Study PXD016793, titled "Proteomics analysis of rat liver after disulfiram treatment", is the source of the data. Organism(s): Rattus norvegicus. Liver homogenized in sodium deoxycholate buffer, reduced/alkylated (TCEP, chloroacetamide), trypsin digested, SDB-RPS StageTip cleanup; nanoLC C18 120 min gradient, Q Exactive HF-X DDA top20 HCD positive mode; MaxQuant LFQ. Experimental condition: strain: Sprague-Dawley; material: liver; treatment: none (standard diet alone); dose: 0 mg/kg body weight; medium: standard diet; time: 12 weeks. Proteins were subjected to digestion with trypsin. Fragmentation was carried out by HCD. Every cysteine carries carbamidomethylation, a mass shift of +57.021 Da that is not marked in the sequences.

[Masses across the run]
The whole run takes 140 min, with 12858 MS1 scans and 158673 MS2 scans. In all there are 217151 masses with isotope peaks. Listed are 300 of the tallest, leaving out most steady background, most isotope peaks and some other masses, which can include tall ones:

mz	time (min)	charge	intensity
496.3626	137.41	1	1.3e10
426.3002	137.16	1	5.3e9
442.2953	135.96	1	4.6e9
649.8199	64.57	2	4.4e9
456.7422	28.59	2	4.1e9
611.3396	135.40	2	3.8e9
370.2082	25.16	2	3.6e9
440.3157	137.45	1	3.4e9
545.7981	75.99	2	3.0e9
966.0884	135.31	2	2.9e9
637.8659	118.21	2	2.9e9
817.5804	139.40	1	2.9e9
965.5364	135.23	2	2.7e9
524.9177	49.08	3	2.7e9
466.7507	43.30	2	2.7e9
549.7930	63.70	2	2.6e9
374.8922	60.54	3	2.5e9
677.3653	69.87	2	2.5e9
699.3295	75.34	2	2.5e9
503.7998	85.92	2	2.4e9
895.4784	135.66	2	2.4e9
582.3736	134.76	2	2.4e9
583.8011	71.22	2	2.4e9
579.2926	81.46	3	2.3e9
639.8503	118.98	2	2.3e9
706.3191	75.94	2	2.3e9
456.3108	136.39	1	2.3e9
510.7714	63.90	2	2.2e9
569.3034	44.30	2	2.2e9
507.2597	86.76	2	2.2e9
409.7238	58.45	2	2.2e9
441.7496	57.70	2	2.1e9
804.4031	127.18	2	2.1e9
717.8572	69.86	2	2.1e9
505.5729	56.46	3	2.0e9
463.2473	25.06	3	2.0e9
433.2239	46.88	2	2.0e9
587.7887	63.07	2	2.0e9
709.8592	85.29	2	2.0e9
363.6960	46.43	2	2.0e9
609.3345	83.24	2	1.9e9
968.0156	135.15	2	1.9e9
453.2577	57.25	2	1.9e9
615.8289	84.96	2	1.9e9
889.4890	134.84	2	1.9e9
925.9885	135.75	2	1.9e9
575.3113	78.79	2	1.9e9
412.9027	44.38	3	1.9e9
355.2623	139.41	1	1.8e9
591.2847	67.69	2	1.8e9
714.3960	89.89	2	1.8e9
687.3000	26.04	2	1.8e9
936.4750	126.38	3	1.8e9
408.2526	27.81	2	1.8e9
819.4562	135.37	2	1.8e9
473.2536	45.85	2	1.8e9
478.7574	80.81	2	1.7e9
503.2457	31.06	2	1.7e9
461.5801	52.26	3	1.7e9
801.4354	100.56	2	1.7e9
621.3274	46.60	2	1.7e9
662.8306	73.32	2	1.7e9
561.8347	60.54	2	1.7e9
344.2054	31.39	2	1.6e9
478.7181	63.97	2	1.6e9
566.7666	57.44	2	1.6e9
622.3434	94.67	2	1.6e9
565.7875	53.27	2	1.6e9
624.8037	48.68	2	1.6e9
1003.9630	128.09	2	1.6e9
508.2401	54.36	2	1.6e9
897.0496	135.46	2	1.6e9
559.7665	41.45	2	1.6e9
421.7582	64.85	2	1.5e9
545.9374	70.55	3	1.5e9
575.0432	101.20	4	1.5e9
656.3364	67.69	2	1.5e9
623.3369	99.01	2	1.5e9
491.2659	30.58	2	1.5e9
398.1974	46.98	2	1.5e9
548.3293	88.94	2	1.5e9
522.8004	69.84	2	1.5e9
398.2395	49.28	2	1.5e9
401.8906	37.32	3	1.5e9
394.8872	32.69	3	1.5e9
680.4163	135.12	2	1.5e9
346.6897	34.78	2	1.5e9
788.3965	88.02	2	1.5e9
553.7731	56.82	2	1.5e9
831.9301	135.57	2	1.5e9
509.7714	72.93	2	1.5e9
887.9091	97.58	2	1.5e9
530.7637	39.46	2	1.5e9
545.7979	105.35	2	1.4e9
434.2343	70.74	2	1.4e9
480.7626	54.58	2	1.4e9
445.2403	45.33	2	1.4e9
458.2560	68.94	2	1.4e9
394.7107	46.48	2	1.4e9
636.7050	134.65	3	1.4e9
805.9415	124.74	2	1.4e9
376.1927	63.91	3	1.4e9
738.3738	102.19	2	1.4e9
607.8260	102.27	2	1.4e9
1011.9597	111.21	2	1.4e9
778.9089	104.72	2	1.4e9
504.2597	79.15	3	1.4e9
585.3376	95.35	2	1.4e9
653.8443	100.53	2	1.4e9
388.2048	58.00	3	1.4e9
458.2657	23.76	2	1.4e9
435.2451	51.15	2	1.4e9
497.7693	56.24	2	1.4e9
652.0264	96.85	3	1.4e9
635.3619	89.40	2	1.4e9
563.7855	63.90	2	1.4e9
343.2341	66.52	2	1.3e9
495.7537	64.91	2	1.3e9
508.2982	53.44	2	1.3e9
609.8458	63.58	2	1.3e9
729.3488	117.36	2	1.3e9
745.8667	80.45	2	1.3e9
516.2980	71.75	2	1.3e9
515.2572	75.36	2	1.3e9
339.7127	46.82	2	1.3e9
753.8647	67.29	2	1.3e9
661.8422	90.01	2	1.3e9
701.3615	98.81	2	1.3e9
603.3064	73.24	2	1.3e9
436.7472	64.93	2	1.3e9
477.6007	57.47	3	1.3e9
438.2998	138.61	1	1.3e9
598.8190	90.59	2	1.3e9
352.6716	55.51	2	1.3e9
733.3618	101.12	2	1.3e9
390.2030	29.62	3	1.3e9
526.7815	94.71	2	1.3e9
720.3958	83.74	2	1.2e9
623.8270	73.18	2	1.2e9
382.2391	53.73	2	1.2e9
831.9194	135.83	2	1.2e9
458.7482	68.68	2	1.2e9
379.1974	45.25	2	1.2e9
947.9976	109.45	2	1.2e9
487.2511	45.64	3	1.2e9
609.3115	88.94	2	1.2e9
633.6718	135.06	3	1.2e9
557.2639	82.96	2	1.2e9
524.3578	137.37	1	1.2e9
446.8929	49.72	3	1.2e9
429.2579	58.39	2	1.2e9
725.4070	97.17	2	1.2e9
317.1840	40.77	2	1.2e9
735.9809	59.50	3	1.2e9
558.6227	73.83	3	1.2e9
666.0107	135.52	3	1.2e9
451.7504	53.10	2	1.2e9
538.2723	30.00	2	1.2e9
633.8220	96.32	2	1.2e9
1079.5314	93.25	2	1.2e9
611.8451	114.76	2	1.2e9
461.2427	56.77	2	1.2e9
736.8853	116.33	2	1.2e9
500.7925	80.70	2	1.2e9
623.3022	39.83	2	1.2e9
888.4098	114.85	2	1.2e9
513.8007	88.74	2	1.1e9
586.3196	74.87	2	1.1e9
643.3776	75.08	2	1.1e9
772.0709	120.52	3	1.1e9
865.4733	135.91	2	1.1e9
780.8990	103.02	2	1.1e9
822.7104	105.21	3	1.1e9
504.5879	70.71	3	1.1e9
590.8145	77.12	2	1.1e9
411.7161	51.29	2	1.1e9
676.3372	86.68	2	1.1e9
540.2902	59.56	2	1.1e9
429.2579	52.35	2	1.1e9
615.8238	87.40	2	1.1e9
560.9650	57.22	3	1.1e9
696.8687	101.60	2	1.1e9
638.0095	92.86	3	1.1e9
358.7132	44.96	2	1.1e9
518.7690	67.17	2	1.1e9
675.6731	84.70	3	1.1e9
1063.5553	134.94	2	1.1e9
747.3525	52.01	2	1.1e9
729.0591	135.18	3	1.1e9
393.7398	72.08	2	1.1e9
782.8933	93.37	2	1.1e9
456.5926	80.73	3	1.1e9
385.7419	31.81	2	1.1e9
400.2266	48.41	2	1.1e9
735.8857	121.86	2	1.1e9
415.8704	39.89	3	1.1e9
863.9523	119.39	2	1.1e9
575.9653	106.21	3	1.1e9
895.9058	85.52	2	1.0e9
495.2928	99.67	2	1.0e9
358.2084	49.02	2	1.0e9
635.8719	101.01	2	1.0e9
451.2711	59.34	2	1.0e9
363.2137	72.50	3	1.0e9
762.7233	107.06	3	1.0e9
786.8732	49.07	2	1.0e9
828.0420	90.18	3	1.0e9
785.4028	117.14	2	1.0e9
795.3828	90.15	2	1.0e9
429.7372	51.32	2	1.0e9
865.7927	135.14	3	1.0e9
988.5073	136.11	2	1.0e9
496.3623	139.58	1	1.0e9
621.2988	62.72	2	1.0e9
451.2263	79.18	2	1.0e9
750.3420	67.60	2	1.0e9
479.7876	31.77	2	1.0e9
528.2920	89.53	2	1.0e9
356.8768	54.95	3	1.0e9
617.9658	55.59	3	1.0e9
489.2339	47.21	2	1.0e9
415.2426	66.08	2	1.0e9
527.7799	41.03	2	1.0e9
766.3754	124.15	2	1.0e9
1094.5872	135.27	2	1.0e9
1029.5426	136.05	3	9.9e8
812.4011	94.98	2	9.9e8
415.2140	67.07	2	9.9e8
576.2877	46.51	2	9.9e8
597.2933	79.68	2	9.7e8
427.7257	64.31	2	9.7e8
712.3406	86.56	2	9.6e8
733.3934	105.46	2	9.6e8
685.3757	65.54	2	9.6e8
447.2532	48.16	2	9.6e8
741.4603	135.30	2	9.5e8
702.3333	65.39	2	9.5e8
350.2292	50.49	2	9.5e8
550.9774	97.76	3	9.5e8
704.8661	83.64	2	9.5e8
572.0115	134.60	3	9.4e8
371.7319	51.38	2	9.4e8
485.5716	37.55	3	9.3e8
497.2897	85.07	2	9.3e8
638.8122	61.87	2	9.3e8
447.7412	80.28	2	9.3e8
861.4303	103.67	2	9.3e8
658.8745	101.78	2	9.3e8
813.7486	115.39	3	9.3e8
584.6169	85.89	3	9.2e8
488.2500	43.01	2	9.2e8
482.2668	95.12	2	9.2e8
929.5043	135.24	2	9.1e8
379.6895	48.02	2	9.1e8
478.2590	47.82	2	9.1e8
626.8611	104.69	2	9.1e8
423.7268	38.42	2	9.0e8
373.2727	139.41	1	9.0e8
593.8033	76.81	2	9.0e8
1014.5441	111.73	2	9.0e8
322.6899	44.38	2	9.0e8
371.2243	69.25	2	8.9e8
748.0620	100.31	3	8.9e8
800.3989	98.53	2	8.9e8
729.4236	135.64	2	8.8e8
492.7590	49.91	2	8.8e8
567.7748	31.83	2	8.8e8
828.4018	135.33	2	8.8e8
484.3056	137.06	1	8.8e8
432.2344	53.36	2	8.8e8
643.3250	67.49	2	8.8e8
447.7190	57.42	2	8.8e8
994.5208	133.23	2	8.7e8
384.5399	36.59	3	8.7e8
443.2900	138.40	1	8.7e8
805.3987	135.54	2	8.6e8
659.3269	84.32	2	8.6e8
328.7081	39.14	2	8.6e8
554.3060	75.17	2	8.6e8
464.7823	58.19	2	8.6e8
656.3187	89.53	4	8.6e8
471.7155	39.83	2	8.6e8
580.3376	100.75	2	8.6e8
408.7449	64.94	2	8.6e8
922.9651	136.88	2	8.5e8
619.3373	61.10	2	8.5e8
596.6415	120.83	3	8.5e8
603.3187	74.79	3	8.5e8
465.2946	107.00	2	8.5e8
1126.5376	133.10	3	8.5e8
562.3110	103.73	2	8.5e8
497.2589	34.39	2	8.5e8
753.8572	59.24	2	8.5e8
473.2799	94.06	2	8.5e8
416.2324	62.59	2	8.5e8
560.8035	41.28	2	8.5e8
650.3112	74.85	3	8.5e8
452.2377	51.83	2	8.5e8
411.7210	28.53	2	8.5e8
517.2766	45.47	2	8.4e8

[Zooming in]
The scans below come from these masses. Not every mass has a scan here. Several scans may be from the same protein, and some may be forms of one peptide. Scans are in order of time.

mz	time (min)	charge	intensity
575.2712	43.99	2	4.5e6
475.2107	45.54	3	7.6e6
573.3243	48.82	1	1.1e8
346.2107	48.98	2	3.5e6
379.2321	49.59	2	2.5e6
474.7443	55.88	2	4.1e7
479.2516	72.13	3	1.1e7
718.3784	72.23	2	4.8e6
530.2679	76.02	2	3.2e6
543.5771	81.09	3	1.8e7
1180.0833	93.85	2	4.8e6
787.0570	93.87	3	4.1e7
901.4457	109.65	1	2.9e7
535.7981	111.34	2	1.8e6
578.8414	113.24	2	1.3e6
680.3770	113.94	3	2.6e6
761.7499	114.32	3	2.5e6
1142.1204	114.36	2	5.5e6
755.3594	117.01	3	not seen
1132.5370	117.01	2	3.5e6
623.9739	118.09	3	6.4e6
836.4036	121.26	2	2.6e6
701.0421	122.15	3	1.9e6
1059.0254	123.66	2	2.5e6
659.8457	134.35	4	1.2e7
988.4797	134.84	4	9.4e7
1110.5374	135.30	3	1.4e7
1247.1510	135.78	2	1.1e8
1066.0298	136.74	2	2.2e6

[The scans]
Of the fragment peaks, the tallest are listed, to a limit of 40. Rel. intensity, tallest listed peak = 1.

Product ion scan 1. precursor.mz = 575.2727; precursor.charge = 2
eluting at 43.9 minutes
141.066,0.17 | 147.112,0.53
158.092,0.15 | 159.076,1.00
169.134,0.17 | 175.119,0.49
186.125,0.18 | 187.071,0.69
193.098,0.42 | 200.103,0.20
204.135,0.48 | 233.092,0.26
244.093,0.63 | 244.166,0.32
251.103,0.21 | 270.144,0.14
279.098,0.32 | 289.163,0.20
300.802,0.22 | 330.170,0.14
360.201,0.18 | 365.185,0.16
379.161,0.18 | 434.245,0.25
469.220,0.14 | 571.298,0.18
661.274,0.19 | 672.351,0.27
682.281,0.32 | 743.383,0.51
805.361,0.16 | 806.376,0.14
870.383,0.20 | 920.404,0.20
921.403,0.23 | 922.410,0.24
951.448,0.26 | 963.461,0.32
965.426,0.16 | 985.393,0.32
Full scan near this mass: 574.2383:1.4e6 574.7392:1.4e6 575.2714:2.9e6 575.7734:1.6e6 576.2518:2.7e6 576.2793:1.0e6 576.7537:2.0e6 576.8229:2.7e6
Peptide: DAGYATHMVGK [0.99]
Fragment matches: 147.112: y1; 159.076: a2; 186.125: y2-18; 187.071: b2; 204.135: y2; 244.093: b3; 434.245: y4; 469.220: internal THMV; 571.298: y5; 672.351: y6; 743.383: y7; 963.461: y9

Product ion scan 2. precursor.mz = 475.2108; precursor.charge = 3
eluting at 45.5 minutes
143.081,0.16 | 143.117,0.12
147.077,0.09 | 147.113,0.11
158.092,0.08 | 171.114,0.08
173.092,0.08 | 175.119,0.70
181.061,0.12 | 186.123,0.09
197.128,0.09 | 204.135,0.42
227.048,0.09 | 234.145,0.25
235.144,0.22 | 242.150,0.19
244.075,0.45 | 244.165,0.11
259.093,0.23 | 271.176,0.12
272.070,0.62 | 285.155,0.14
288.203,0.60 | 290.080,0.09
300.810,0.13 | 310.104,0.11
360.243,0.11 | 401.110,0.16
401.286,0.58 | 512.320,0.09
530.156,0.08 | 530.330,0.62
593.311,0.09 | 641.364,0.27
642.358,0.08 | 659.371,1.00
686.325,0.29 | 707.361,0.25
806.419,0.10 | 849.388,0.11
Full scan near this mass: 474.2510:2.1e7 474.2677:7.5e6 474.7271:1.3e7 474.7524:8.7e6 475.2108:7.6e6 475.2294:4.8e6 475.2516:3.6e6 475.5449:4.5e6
Peptide: no peptide assigned

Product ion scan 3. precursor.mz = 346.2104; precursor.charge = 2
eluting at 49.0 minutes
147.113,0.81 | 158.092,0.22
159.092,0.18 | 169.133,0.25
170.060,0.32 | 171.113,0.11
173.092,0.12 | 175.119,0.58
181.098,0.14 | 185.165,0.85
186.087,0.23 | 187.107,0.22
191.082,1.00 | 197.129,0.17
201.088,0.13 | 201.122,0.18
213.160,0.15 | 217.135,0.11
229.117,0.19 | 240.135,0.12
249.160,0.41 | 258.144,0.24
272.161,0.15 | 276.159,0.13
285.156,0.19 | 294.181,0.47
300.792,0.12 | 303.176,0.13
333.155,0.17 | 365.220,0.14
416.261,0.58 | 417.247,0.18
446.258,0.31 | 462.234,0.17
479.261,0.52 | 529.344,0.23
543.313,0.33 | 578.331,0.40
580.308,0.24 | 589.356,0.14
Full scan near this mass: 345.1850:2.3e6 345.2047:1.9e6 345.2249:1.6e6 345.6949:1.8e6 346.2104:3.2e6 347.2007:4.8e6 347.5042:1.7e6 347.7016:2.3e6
Peptide: LVGGFAK [0.45]
Fragment matches: 147.113: y1; 185.165: a2; 201.122: y2-17; 213.160: b2; 240.135: y5(2+); 333.155: internal GGFA; 365.220: y3; 462.234: y5-17; 479.261: y5; 578.331: y6

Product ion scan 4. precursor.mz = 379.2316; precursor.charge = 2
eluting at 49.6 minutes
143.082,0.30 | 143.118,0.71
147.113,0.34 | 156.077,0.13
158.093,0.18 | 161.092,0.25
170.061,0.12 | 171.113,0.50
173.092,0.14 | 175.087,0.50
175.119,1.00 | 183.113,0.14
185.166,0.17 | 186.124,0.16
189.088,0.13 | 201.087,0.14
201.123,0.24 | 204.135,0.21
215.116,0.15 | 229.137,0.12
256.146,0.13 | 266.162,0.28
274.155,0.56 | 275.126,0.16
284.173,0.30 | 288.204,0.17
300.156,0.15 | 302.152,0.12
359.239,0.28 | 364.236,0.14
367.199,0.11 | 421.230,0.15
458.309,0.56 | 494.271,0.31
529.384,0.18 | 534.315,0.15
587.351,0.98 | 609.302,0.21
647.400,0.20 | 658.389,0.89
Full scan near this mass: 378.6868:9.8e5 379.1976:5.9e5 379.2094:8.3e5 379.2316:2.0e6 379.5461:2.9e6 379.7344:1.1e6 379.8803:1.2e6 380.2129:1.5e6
Peptide: VAEVAIR [0.85] / VAEVALR [0.10]
The I/L forms fit the peaks equally well.
Fragment matches, assuming the first: 143.118: a2; 158.093: y1-17; 171.113: b2; 173.092: internal AE-28; 175.119: y1; 201.087: internal AE; 288.204: y2; 300.156: b3; 359.239: y3; 458.309: y4; 587.351: y5; 658.389: y6

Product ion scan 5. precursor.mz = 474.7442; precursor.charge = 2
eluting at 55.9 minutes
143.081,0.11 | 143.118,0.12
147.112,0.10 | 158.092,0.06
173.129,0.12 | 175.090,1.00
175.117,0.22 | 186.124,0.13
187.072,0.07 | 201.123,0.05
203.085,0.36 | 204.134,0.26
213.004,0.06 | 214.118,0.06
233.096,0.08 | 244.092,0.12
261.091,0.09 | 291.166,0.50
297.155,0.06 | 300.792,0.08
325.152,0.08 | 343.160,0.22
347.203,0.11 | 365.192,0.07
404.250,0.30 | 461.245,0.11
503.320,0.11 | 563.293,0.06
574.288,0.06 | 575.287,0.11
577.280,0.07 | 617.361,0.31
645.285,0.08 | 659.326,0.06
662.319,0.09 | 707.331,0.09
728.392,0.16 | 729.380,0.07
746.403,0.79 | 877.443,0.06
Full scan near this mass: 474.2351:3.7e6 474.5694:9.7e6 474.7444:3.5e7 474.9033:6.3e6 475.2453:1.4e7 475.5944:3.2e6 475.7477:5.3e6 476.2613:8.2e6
Peptide: AMENVLSGK [0.99]
Fragment matches: 147.112: y1; 173.129: internal LS-28; 175.090: a2; 186.124: y2-18; 201.123: internal LS; 203.085: b2; 204.134: y2; 214.118: internal NV; 233.096: internal ME-28; 244.092: internal EN; 261.091: internal ME; 291.166: y3; 325.152: internal ENV-18; 343.160: internal ENV; 365.192: y7-17(2+); 404.250: y4; 503.320: y5; 617.361: y6; 728.392: y7-18; 729.380: y7-17; 746.403: y7; 877.443: y8

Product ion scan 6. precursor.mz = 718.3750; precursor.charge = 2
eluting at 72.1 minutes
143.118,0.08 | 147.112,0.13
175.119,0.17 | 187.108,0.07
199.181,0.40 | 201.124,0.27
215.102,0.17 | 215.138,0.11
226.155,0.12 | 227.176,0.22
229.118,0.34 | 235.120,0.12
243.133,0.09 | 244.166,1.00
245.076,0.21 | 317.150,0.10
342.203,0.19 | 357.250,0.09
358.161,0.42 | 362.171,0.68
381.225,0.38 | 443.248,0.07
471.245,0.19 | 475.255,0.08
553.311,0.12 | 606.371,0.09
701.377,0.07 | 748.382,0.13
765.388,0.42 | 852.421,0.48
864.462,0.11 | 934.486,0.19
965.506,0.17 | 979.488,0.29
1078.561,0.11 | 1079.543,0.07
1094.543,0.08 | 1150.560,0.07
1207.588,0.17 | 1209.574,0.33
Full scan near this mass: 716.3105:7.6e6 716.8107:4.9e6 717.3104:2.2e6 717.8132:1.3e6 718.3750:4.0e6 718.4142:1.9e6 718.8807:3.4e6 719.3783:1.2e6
Peptide: LLDELSPDTAPHK [0.95]
Fragment matches: 147.112: y1; 199.181: a2; 227.176: b2; 342.203: b3; 358.161: internal LDE; 381.225: y3; 443.248: a4; 471.245: b4; 553.311: y5; 765.388: y7; 852.421: y8; 965.506: y9; 1094.543: y10; 1209.574: y11

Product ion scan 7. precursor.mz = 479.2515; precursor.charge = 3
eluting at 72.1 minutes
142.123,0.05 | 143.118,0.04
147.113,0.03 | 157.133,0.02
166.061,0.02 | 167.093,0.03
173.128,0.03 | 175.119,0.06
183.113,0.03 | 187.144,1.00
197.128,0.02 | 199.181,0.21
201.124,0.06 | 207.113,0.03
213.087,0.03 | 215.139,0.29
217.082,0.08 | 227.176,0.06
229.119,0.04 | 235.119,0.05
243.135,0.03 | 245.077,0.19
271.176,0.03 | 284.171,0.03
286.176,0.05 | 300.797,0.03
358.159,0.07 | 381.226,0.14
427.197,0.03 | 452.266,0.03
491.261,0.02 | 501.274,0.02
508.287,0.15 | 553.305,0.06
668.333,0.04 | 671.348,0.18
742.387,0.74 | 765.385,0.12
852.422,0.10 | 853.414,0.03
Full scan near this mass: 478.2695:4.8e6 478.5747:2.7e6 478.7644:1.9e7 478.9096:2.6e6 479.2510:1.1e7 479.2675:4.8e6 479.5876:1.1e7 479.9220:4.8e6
The same neutral mass as scan 6, in a different charge state and at about the same time. Recurring here: scan 6's b2, y1, y3, y5, y7 and y8.
Peptide: LLDELSPDTAPHK [0.99]
Fragment matches: 147.113: y1; 199.181: a2; 227.176: b2; 284.171: y2; 358.159: internal LDE; 381.226: y3; 452.266: y4; 553.305: y5; 668.333: y6; 671.348: b6; 765.385: y7; 852.422: y8

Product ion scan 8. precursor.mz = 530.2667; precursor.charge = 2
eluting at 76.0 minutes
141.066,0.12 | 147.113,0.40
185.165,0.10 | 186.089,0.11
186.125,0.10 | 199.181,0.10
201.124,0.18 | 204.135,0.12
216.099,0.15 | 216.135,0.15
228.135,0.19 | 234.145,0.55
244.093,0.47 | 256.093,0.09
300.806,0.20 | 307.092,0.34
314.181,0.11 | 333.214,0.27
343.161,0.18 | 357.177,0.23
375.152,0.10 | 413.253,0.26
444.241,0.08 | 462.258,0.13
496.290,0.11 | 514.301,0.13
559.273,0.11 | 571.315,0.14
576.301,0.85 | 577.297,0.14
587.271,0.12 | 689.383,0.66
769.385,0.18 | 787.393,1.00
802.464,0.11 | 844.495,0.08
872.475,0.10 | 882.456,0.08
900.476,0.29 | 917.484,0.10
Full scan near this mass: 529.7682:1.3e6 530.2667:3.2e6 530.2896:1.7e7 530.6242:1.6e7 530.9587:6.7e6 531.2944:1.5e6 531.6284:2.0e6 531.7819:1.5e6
Peptide: ENVTGPEVSK [0.65]
Fragment matches: 147.113: y1; 216.099: a2; 216.135: y2-18; 234.145: y2; 244.093: b2; 333.214: y3; 343.161: b3; 444.241: y4-18; 462.258: y4

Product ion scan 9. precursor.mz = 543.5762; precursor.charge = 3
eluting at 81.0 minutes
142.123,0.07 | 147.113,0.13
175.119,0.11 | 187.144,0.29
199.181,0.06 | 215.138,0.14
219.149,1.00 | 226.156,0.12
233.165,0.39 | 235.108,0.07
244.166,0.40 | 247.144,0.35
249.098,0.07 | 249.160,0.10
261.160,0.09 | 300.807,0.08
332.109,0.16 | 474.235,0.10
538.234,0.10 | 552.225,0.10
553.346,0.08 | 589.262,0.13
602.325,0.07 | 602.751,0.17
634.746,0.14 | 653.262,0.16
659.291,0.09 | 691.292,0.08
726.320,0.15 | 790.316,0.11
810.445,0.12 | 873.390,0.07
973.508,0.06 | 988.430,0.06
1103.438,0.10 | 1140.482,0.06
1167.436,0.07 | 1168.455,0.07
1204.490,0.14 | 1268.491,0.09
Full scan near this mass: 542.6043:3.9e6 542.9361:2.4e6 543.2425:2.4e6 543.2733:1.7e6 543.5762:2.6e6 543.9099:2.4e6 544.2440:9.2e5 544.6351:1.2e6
Peptide: SEDSELEFSEESLK [0.30]
Fragment matches: 147.113: y1; 332.109: b3; 790.316: b7

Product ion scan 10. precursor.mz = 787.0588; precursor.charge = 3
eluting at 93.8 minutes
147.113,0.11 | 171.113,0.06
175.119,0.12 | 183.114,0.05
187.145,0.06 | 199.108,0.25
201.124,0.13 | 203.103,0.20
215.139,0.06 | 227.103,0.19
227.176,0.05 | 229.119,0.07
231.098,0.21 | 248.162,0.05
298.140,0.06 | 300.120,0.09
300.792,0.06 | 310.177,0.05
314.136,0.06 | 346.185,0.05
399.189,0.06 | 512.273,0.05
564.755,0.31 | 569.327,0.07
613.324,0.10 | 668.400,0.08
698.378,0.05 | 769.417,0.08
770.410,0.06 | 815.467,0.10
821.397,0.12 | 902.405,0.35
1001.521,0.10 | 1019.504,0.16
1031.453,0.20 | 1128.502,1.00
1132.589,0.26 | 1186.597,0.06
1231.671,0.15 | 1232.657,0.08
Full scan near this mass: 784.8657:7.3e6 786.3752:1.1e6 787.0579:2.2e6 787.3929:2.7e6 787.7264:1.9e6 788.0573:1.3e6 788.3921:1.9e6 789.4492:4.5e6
Peptide: TESVFKEPTLVPESSDTTTYK [0.99]
Fragment matches: 147.113: y1; 171.113: internal PT-28; 187.145: internal TL-28; 199.108: internal PT; 203.103: a2; 215.139: internal TL; 227.103: internal EP; 231.098: b2; 300.120: b3-18; 310.177: y2; 314.136: internal PES; 399.189: b4-18; 512.273: y4; 564.755: y10(2+); 613.324: y5; 821.397: b7; 902.405: y8; 1019.504: b9; 1031.453: y9; 1128.502: y10; 1132.589: b10; 1231.671: b11

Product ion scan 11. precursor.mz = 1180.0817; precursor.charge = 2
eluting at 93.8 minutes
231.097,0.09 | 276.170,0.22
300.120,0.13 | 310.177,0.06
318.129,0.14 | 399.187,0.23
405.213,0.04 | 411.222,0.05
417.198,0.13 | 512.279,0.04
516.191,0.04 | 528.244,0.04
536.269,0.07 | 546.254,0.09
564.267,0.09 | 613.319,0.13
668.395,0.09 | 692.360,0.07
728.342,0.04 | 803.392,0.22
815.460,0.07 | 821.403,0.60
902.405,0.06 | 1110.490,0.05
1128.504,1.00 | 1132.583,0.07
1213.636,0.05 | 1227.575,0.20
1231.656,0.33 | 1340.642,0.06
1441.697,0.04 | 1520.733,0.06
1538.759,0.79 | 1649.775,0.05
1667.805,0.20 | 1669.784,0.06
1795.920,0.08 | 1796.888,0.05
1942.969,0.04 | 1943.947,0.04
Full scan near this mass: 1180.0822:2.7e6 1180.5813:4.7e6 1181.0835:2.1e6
The same neutral mass as scan 10, at another charge and at about the same time. Recurring here: that scan's b7, b10, b11, y2, y4, y5, y8 and y10.
Peptide: TESVFKEPTLVPESSDTTTYK [0.99]
Fragment matches: 231.097: b2; 276.170: internal FK; 300.120: b3-18; 310.177: y2; 318.129: b3; 399.187: b4-18; 405.213: internal FKE; 411.222: y3; 417.198: b4; 512.279: y4; 516.191: internal PESSD; 536.269: a5; 546.254: b5-18; 564.267: b5; 613.319: y5; 692.360: b6; 728.342: y6; 803.392: b7-18; 821.403: b7; 902.405: y8; 1110.490: y10-18; 1128.504: y10; 1132.583: b10; 1213.636: b11-18; 1227.575: y11; 1231.656: b11; 1340.642: y12; 1441.697: y13; 1520.733: y14-18; 1538.759: y14; 1649.775: y15-18; 1667.805: y15; 1795.920: y16; 1942.969: y17

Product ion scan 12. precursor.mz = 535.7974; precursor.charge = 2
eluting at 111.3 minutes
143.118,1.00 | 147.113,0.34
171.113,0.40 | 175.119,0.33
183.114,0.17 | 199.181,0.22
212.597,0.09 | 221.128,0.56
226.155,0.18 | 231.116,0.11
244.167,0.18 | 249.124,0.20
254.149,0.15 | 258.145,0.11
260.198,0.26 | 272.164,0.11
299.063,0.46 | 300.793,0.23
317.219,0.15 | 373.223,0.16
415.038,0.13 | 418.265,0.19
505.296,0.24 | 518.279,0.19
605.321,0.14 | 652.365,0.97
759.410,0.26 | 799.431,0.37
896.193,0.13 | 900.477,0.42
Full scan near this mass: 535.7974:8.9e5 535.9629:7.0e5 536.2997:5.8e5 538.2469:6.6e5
Peptide: GLTFFSTGLK [0.99]
Fragment matches: 143.118: a2; 147.113: y1; 171.113: b2; 221.128: internal TF-28; 244.167: a3; 249.124: internal TF; 254.149: b3-18; 260.198: y2; 272.164: b3; 317.219: y3; 418.265: y4; 505.296: y5; 652.365: y6; 799.431: y7; 900.477: y8

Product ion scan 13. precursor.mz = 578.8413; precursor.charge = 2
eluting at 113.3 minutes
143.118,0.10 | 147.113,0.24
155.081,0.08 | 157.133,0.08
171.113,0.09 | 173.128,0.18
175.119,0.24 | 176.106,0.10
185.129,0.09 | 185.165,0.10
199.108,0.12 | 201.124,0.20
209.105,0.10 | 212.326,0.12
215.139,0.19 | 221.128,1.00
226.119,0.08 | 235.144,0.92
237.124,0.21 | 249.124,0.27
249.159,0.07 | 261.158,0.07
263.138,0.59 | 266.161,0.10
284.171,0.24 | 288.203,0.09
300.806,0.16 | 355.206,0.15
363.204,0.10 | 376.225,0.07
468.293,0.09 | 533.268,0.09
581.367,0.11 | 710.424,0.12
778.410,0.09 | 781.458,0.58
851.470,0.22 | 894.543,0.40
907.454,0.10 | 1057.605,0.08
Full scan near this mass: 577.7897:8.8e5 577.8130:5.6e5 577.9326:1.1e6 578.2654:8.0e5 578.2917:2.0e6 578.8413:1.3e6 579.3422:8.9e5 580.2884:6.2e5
Peptide: VYIAELLAHK [0.99]
Fragment matches: 147.113: y1; 157.133: internal IA-28; 185.129: internal IA; 209.105: internal AH; 235.144: a2; 263.138: b2; 266.161: y2-18; 284.171: y2; 355.206: y3; 376.225: b3; 468.293: y4; 710.424: y6; 781.458: y7; 894.543: y8; 1057.605: y9

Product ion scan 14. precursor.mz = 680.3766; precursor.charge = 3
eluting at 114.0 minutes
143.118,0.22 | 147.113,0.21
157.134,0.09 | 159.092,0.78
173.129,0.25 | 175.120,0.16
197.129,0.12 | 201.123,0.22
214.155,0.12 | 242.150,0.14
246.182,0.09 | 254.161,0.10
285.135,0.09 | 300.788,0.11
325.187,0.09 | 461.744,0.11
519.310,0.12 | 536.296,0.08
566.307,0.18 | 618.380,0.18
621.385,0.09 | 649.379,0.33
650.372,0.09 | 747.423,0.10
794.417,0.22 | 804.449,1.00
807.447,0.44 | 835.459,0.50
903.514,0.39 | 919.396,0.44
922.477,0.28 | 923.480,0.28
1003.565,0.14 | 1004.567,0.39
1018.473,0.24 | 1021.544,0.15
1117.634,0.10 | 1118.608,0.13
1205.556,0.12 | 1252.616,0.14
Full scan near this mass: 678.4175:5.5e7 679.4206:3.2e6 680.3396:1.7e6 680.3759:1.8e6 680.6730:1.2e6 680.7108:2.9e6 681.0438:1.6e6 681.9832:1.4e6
Peptide: DPRPQSLQLTVGEVSSVVK [0.99]
Fragment matches: 147.113: y1; 173.129: y3(2+); 246.182: y2; 461.744: b8(2+); 519.310: y5; 566.307: internal PRPQS; 618.380: y6; 747.423: y7; 794.417: b7; 804.449: y8; 903.514: y9; 922.477: b8; 923.480: b8 M+1; 1004.567: y10; 1117.634: y11; 1118.608: b10-18

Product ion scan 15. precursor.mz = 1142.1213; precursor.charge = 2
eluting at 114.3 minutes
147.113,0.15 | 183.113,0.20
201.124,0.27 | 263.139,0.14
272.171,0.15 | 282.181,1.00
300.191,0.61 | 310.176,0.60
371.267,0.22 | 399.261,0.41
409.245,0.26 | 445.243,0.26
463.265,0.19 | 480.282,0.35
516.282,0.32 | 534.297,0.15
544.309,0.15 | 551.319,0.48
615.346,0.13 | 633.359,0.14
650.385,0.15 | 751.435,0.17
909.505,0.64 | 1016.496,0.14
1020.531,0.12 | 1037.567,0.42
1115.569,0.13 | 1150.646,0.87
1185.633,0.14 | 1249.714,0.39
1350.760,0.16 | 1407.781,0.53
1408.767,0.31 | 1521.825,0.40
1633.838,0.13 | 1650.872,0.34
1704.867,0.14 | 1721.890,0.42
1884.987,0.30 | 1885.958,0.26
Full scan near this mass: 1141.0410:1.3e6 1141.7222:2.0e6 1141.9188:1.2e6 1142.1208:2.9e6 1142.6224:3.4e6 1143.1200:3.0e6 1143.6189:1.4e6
Peptide: VTVVYAENGTVLQGTTVAAVYK [0.99]
Fragment matches: 147.113: y1; 183.113: b2-18; 201.124: b2; 263.139: internal VY; 282.181: b3-18; 300.191: b3; 310.176: y2; 371.267: a4; 399.261: b4; 409.245: y3; 480.282: y4; 534.297: y5-17; 544.309: b5-18; 551.319: y5; 615.346: b6-18; 633.359: b6; 650.385: y6; 751.435: y7; 909.505: y9; 1016.496: b10-18; 1020.531: y10-17; 1037.567: y10; 1115.569: b11-18; 1150.646: y11; 1249.714: y12; 1350.760: y13; 1407.781: y14; 1521.825: y15; 1633.838: b16; 1650.872: y16; 1704.867: y17-17; 1721.890: y17; 1884.987: y18

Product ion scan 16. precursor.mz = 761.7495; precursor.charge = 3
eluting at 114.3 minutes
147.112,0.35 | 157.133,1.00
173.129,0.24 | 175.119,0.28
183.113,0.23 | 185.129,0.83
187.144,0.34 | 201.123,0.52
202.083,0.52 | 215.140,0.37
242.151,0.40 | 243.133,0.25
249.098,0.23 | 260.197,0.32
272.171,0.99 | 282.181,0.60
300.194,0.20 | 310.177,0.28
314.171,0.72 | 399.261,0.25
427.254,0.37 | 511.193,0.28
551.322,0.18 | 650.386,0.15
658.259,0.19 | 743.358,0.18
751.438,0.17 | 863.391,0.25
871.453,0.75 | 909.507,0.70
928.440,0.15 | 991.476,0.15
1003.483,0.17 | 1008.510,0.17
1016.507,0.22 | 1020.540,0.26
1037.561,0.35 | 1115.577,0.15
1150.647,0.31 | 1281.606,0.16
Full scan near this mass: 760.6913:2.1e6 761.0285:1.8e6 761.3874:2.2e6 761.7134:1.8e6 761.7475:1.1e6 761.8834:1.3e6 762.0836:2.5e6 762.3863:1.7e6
The same neutral mass as scan 15, at another charge and at about the same time. Recurring here: that scan's y1, y2, y5, y6, y7, y9, y10 and y11.
Peptide: VTVVYAENGTVLQGTTVAAVYK [0.99]
Fragment matches: 147.112: y1; 173.129: a2; 183.113: b2-18; 201.123: b2; 242.151: internal VAA; 282.181: b3-18; 300.194: b3; 310.177: y2; 399.261: b4; 551.322: y5; 650.386: y6; 751.438: y7; 909.507: y9; 1016.507: b10-18; 1020.540: y10-17; 1037.561: y10; 1115.577: b11-18; 1150.647: y11

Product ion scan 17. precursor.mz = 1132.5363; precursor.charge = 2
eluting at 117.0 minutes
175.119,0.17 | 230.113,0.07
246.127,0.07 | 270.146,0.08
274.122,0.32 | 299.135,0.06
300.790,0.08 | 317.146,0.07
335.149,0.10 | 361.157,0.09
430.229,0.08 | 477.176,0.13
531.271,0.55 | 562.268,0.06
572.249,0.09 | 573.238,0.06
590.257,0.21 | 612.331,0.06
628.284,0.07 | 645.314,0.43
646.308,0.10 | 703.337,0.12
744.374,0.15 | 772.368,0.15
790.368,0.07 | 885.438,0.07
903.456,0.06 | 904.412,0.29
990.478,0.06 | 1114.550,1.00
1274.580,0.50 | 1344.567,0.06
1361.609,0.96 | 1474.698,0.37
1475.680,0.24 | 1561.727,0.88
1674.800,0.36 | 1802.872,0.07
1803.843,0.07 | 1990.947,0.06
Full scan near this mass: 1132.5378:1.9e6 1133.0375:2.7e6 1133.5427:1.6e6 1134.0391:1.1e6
Peptide: LCSTQLSLSCPLCVNPVCR [0.99]
Fragment matches: 175.119: y1; 230.113: internal TQ; 246.127: a2; 274.122: b2; 299.135: internal STQ-18; 317.146: internal STQ; 335.149: y2; 361.157: b3; 430.229: internal STQL; 477.176: internal CSTQ; 531.271: y4; 562.268: a5; 572.249: b5-18; 573.238: b5-17; 590.257: b5; 628.284: y5-17; 645.314: y5; 703.337: b6; 744.374: y6; 772.368: b7-18; 790.368: b7; 903.456: b8; 904.412: y7; 1114.550: y9; 1274.580: y10; 1361.609: y11; 1474.698: y12; 1561.727: y13; 1674.800: y14; 1802.872: y15; 1990.947: y17

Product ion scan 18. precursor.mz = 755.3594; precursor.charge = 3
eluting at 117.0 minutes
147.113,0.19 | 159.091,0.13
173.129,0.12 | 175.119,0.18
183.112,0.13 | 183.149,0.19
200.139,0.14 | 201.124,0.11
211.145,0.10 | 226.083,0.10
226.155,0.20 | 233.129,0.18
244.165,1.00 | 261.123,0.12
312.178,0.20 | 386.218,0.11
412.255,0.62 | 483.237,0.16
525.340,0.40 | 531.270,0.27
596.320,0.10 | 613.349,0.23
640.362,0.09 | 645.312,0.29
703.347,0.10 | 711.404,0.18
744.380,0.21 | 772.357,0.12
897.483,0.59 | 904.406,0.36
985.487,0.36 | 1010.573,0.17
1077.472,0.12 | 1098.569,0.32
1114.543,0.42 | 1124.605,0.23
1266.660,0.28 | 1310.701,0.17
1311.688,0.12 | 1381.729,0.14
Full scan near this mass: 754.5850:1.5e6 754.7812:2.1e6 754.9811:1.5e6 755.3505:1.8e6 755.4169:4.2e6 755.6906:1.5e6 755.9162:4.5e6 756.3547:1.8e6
Same neutral mass as scan 17, in a different charge state and at about the same time. Shared peaks include that scan's b6, y1, y4, y5, y6, y7 and y9.
Peptide: LCSTQLSLSCPLCVNPVCR [0.90]
Fragment matches: 175.119: y1; 531.270: y4; 645.312: y5; 703.347: b6; 744.380: y6; 772.357: b7-18; 904.406: y7; 1114.543: y9
Apparently also in the isolation window: KAWNIWADIPAPK/2 at m/z 755.42, with 147.113: y1; 200.139: b2; 244.165: y2; 386.218: b3; 412.255: y4; 525.340: y5; 640.362: y6; 711.404: y7; 897.483: y8; 985.487: b8; 1098.569: b9; 1124.605: y10; 1266.660: b11; 1381.729: y12

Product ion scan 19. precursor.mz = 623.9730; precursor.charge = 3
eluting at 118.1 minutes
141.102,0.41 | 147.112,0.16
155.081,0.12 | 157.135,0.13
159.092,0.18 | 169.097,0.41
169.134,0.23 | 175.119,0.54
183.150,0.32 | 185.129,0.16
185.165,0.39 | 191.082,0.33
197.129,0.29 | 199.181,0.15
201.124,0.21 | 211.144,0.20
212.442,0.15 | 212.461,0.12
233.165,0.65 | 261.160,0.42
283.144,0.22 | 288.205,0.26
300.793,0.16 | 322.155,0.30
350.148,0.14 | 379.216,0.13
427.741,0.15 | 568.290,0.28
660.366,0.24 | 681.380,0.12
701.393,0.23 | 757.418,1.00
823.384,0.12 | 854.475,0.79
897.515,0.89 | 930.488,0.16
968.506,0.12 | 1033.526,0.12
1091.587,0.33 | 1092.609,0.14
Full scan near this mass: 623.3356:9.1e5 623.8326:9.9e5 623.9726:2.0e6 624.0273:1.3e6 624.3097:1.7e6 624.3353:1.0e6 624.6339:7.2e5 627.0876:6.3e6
Peptide: IFFYDSENPPGSEVLR [0.90]
Fragment matches: 175.119: y1; 233.165: a2; 261.160: b2; 288.205: y2; 379.216: y7(2+); 427.741: y8(2+); 660.366: y6; 757.418: y7; 854.475: y8; 968.506: y9

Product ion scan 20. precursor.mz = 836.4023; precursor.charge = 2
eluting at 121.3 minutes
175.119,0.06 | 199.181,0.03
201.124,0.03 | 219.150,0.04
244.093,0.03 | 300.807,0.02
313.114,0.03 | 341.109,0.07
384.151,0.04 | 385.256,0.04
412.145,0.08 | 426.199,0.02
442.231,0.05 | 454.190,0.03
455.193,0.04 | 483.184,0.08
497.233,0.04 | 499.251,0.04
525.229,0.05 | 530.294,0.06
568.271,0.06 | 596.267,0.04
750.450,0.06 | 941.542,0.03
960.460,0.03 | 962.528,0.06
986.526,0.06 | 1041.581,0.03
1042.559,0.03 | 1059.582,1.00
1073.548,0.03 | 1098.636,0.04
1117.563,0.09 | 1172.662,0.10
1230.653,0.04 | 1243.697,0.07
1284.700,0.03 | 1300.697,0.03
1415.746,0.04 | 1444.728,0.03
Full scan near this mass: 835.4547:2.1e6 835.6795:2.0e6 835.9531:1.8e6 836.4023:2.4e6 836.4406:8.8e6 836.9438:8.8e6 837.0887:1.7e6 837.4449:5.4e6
Peptide: SPDEGLIEDLALEDR [0.60]
Fragment matches: 175.119: y1; 960.460: y8; 1073.548: y9

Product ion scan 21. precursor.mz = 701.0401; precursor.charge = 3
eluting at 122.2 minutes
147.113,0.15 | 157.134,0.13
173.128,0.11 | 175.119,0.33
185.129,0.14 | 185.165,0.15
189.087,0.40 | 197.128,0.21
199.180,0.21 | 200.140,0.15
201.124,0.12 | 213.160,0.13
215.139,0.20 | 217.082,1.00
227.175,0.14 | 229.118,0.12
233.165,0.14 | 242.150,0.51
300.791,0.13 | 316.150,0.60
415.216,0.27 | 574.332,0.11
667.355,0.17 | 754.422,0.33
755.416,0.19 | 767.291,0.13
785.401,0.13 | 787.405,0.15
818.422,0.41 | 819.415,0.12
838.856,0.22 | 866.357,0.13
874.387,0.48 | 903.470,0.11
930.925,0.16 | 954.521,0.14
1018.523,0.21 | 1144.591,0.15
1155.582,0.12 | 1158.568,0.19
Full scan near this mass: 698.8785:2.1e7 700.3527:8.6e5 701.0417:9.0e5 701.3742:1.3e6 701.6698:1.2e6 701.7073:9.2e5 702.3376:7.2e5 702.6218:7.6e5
Peptide: SEVVILFSAHSLPM[+15.9949]SVVNR [0.99]
Fragment matches: 175.119: y1; 189.087: a2; 217.082: b2; 316.150: b3; 415.216: b4; 574.332: y5; 754.422: y7-64; 755.416: y14-64(2+); 787.405: y14(2+); 818.422: y7; 1018.523: y9; 1155.582: y10

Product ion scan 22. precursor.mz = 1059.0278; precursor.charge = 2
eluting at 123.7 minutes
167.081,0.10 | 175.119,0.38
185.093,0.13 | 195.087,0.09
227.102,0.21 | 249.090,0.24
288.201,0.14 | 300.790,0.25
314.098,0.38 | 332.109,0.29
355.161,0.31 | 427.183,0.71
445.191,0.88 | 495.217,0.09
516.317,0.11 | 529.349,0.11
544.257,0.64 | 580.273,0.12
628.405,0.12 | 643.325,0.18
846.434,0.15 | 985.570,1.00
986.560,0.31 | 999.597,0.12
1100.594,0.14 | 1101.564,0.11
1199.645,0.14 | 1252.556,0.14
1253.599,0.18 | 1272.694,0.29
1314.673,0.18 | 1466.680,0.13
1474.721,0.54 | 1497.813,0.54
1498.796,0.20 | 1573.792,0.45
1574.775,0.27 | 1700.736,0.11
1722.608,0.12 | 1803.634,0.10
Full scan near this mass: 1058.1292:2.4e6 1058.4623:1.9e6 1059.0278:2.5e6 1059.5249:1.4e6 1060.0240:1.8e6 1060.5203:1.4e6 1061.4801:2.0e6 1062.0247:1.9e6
Peptide: [+42.0106]-SDSLVVCDVDPELKETLR [0.99]
Fragment matches: 175.119: y1; 227.102: internal PE; 288.201: y2; 314.098: b3-18; 332.109: b3; 427.183: b4-18; 445.191: b4; 544.257: b5; 643.325: b6; 985.570: y8; 1100.594: y9; 1199.645: y10; 1314.673: y11; 1474.721: y12; 1573.792: y13

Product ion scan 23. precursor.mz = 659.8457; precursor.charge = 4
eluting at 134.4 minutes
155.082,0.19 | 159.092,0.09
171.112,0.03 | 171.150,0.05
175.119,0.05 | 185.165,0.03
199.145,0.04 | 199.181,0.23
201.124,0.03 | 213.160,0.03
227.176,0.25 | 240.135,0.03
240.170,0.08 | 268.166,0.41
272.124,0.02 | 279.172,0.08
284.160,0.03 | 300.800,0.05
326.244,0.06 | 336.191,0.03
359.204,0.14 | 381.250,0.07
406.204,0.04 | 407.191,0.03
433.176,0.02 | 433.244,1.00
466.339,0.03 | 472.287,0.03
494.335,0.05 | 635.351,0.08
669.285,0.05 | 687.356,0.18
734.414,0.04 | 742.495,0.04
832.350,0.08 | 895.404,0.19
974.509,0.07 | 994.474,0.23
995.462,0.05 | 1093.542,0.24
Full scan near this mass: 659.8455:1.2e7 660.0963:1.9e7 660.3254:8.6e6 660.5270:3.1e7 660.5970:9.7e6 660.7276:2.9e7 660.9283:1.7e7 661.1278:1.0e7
Peptide: no peptide assigned

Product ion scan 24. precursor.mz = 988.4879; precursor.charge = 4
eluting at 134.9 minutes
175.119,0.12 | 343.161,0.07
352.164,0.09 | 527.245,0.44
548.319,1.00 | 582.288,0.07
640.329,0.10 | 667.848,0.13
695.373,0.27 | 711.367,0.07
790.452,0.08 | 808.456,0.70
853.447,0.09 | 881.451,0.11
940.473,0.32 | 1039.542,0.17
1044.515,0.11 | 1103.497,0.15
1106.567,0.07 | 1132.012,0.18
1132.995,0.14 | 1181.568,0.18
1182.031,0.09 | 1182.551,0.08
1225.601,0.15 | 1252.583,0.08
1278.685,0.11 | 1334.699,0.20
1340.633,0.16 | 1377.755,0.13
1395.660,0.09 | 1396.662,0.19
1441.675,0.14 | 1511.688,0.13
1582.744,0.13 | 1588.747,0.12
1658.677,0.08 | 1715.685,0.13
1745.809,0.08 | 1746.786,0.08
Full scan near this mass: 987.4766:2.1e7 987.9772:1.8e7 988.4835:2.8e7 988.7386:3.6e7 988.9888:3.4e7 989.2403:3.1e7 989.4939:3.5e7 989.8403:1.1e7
Peptide: TITHELLPSINDIAAVGPESFYATNDHYFADPYLR [0.90]
Fragment matches: 175.119: y1; 343.161: internal IND; 527.245: internal PSIND; 548.319: y4; 582.288: b5; 640.329: internal PSINDI; 667.848: b12(2+); 695.373: b6; 790.452: b7-18; 808.456: b7; 881.451: y7; 1044.515: y8; 1103.497: y18(2+); 1132.012: y19(2+); 1181.568: y9; 1252.583: y22(2+); 1334.699: b12; 1511.688: y12; 1582.744: y13; 1745.809: y14

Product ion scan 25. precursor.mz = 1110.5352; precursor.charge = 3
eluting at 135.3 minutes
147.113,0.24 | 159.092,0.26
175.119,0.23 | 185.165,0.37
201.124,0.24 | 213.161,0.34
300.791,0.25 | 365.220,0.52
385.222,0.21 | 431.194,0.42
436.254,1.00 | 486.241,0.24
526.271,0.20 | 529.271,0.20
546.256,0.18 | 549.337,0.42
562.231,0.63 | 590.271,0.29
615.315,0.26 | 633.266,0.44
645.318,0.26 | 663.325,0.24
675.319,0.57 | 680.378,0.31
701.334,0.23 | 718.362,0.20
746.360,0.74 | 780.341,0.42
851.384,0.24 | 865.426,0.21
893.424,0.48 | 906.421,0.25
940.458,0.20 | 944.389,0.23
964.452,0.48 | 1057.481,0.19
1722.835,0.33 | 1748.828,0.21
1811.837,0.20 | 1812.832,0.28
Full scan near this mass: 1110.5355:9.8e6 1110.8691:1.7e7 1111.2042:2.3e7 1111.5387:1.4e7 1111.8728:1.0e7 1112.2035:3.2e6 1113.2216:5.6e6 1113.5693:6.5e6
Peptide: VLSFDTLVDNISVDPVTGDLWVGCHPNGM[+15.9949]R [0.60]
Fragment matches: 159.092: imm W; 175.119: y1; 185.165: a2; 213.161: b2; 526.271: y5-64; 590.271: y5; 906.421: y16(2+); 944.389: y8; 1811.837: y16; 1812.832: y16 M+1

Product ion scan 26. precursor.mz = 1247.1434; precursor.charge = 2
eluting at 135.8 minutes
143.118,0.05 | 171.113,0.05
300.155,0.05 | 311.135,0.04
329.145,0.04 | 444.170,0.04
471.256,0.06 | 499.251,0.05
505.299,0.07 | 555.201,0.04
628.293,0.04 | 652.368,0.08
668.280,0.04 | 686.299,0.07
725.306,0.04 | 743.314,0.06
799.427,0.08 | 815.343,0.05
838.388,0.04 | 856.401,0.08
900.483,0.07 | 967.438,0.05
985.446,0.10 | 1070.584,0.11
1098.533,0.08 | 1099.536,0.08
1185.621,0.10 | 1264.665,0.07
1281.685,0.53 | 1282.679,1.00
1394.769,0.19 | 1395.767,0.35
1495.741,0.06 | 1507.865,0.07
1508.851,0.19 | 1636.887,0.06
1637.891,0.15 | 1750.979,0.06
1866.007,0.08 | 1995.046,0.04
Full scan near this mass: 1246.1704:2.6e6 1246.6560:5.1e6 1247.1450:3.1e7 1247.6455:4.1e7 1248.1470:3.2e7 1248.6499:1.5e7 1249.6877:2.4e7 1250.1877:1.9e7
Relative to scan 12, the neutral mass is about 1422.69 Da heavier. Recurring here: that scan's b2, y5, y6, y7 and y8.
Peptide: GIEAGAEDLEILPN[+0.9840]GLTFFSTGLK [0.98]
Fragment matches: 143.118: a2; 171.113: b2; 300.155: b3; 329.145: internal EAGA; 471.256: a6; 499.251: b6; 505.299: y5; 628.293: b7; 652.368: y6; 725.306: b8-18; 743.314: b8; 799.427: y7; 838.388: b9-18; 856.401: b9; 900.483: y8; 967.438: b10-18; 985.446: b10; 1070.584: y10; 1098.533: b11; 1099.536: b11 M+1; 1185.621: y11; 1264.665: y12-18; 1282.679: y12; 1395.767: y13; 1508.851: y14; 1637.891: y15; 1750.979: y16; 1866.007: y17; 1995.046: y18

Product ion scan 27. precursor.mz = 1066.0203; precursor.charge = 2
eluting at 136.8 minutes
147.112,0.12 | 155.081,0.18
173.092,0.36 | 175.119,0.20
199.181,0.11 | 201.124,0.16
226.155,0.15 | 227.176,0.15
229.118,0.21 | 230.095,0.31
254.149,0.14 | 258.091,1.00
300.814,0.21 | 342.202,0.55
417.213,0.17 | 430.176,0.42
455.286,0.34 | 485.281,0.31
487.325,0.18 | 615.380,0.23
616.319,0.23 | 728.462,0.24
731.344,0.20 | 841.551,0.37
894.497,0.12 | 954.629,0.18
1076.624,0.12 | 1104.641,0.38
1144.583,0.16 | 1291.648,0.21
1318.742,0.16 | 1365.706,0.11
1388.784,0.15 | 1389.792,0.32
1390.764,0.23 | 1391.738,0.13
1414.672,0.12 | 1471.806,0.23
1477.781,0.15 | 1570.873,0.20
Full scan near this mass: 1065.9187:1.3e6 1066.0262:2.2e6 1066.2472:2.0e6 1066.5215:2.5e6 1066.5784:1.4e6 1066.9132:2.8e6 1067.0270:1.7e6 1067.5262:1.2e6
Peptide: VELLLNIDPDFFDGLPCPG [0.85]
Fragment matches: 155.081: y2-18; 173.092: y2; 201.124: a2; 229.118: b2; 342.202: b3; 430.176: y4; 455.286: b4

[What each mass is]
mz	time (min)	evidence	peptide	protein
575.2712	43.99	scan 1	DAGYATHMVGK	Arsb
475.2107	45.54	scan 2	unknown	-
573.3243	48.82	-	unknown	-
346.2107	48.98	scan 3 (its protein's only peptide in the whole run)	LVGGFAK (only a guess)	Pggt1b, if the peptide is right (rests on one peptide)
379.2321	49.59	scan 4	VAEVAIR	C2cd2
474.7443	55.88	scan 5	AMENVLSGK	Ndufa2
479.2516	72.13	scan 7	LLDELSPDTAPHK	Fech
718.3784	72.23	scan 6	LLDELSPDTAPHK	Fech
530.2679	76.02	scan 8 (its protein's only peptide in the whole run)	ENVTGPEVSK (uncertain)	Akap11, if the peptide is right (rests on one peptide)
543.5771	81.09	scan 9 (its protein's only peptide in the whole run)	SEDSELEFSEESLK (only a guess)	Zgrf1, if the peptide is right (rests on one peptide)
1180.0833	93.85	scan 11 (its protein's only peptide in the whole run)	TESVFKEPTLVPESSDTTTYK	Ndufv3 (rests on one peptide)
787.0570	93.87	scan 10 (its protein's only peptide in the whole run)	TESVFKEPTLVPESSDTTTYK	Ndufv3 (rests on one peptide)
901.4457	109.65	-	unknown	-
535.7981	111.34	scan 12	GLTFFSTGLK	Pon1
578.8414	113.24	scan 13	VYIAELLAHK	Pon1
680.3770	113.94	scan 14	DPRPQSLQLTVGEVSSVVK	C2cd2
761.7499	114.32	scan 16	VTVVYAENGTVLQGTTVAAVYK	Pon1
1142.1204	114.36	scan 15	VTVVYAENGTVLQGTTVAAVYK	Pon1
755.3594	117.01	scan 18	LCSTQLSLSCPLCVNPVCR	Fech
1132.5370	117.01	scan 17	LCSTQLSLSCPLCVNPVCR	Fech
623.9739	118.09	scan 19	IFFYDSENPPGSEVLR	Pon1
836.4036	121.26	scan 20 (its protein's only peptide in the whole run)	SPDEGLIEDLALEDR (uncertain)	Bloc1s6, if the peptide is right (rests on one peptide)
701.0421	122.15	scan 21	SEVVILFSAHSLPM[+15.9949]SVVNR	Fech
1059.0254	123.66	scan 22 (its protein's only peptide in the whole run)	[+42.0106]-SDSLVVCDVDPELKETLR	Gmfg (rests on one peptide)
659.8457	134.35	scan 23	unknown	-
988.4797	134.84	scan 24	TITHELLPSINDIAAVGPESFYATNDHYFADPYLR	Pon1
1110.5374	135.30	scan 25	VLSFDTLVDNISVDPVTGDLWVGCHPNGM[+15.9949]R (uncertain)	Pon1, if the peptide is right
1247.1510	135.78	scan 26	GIEAGAEDLEILPN[+0.9840]GLTFFSTGLK	Pon1
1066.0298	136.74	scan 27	VELLLNIDPDFFDGLPCPG	Arsb

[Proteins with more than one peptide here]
- Scans 1 and 27: 2 peptides of Arylsulfatase B (Arsb, P50430). These scans cover residues 130-140 and 384-402 of its 528 residues.
- Scans 4 and 14: 2 peptides of C2 calcium-dependent domain containing 2 (C2cd2, A6IQH6). These scans cover residues 97-115 and 483-489 of its 696 residues.
- Scans 6, 7, 17, 18 and 21: 3 peptides of Ferrochelatase (Fech, A0A8I6GEM4). These scans cover residues 176-188, 284-302 and 424-442 of its 453 residues.
- Scans 12, 13, 15, 16, 19, 24 and 26: 6 peptides of Serum paraoxonase/arylesterase 1 (Pon1, P55159). These scans cover residues 47-70, 158-192, 235-244, 291-306 and 317-338 of its 355 residues. Scan 25 may belong here too.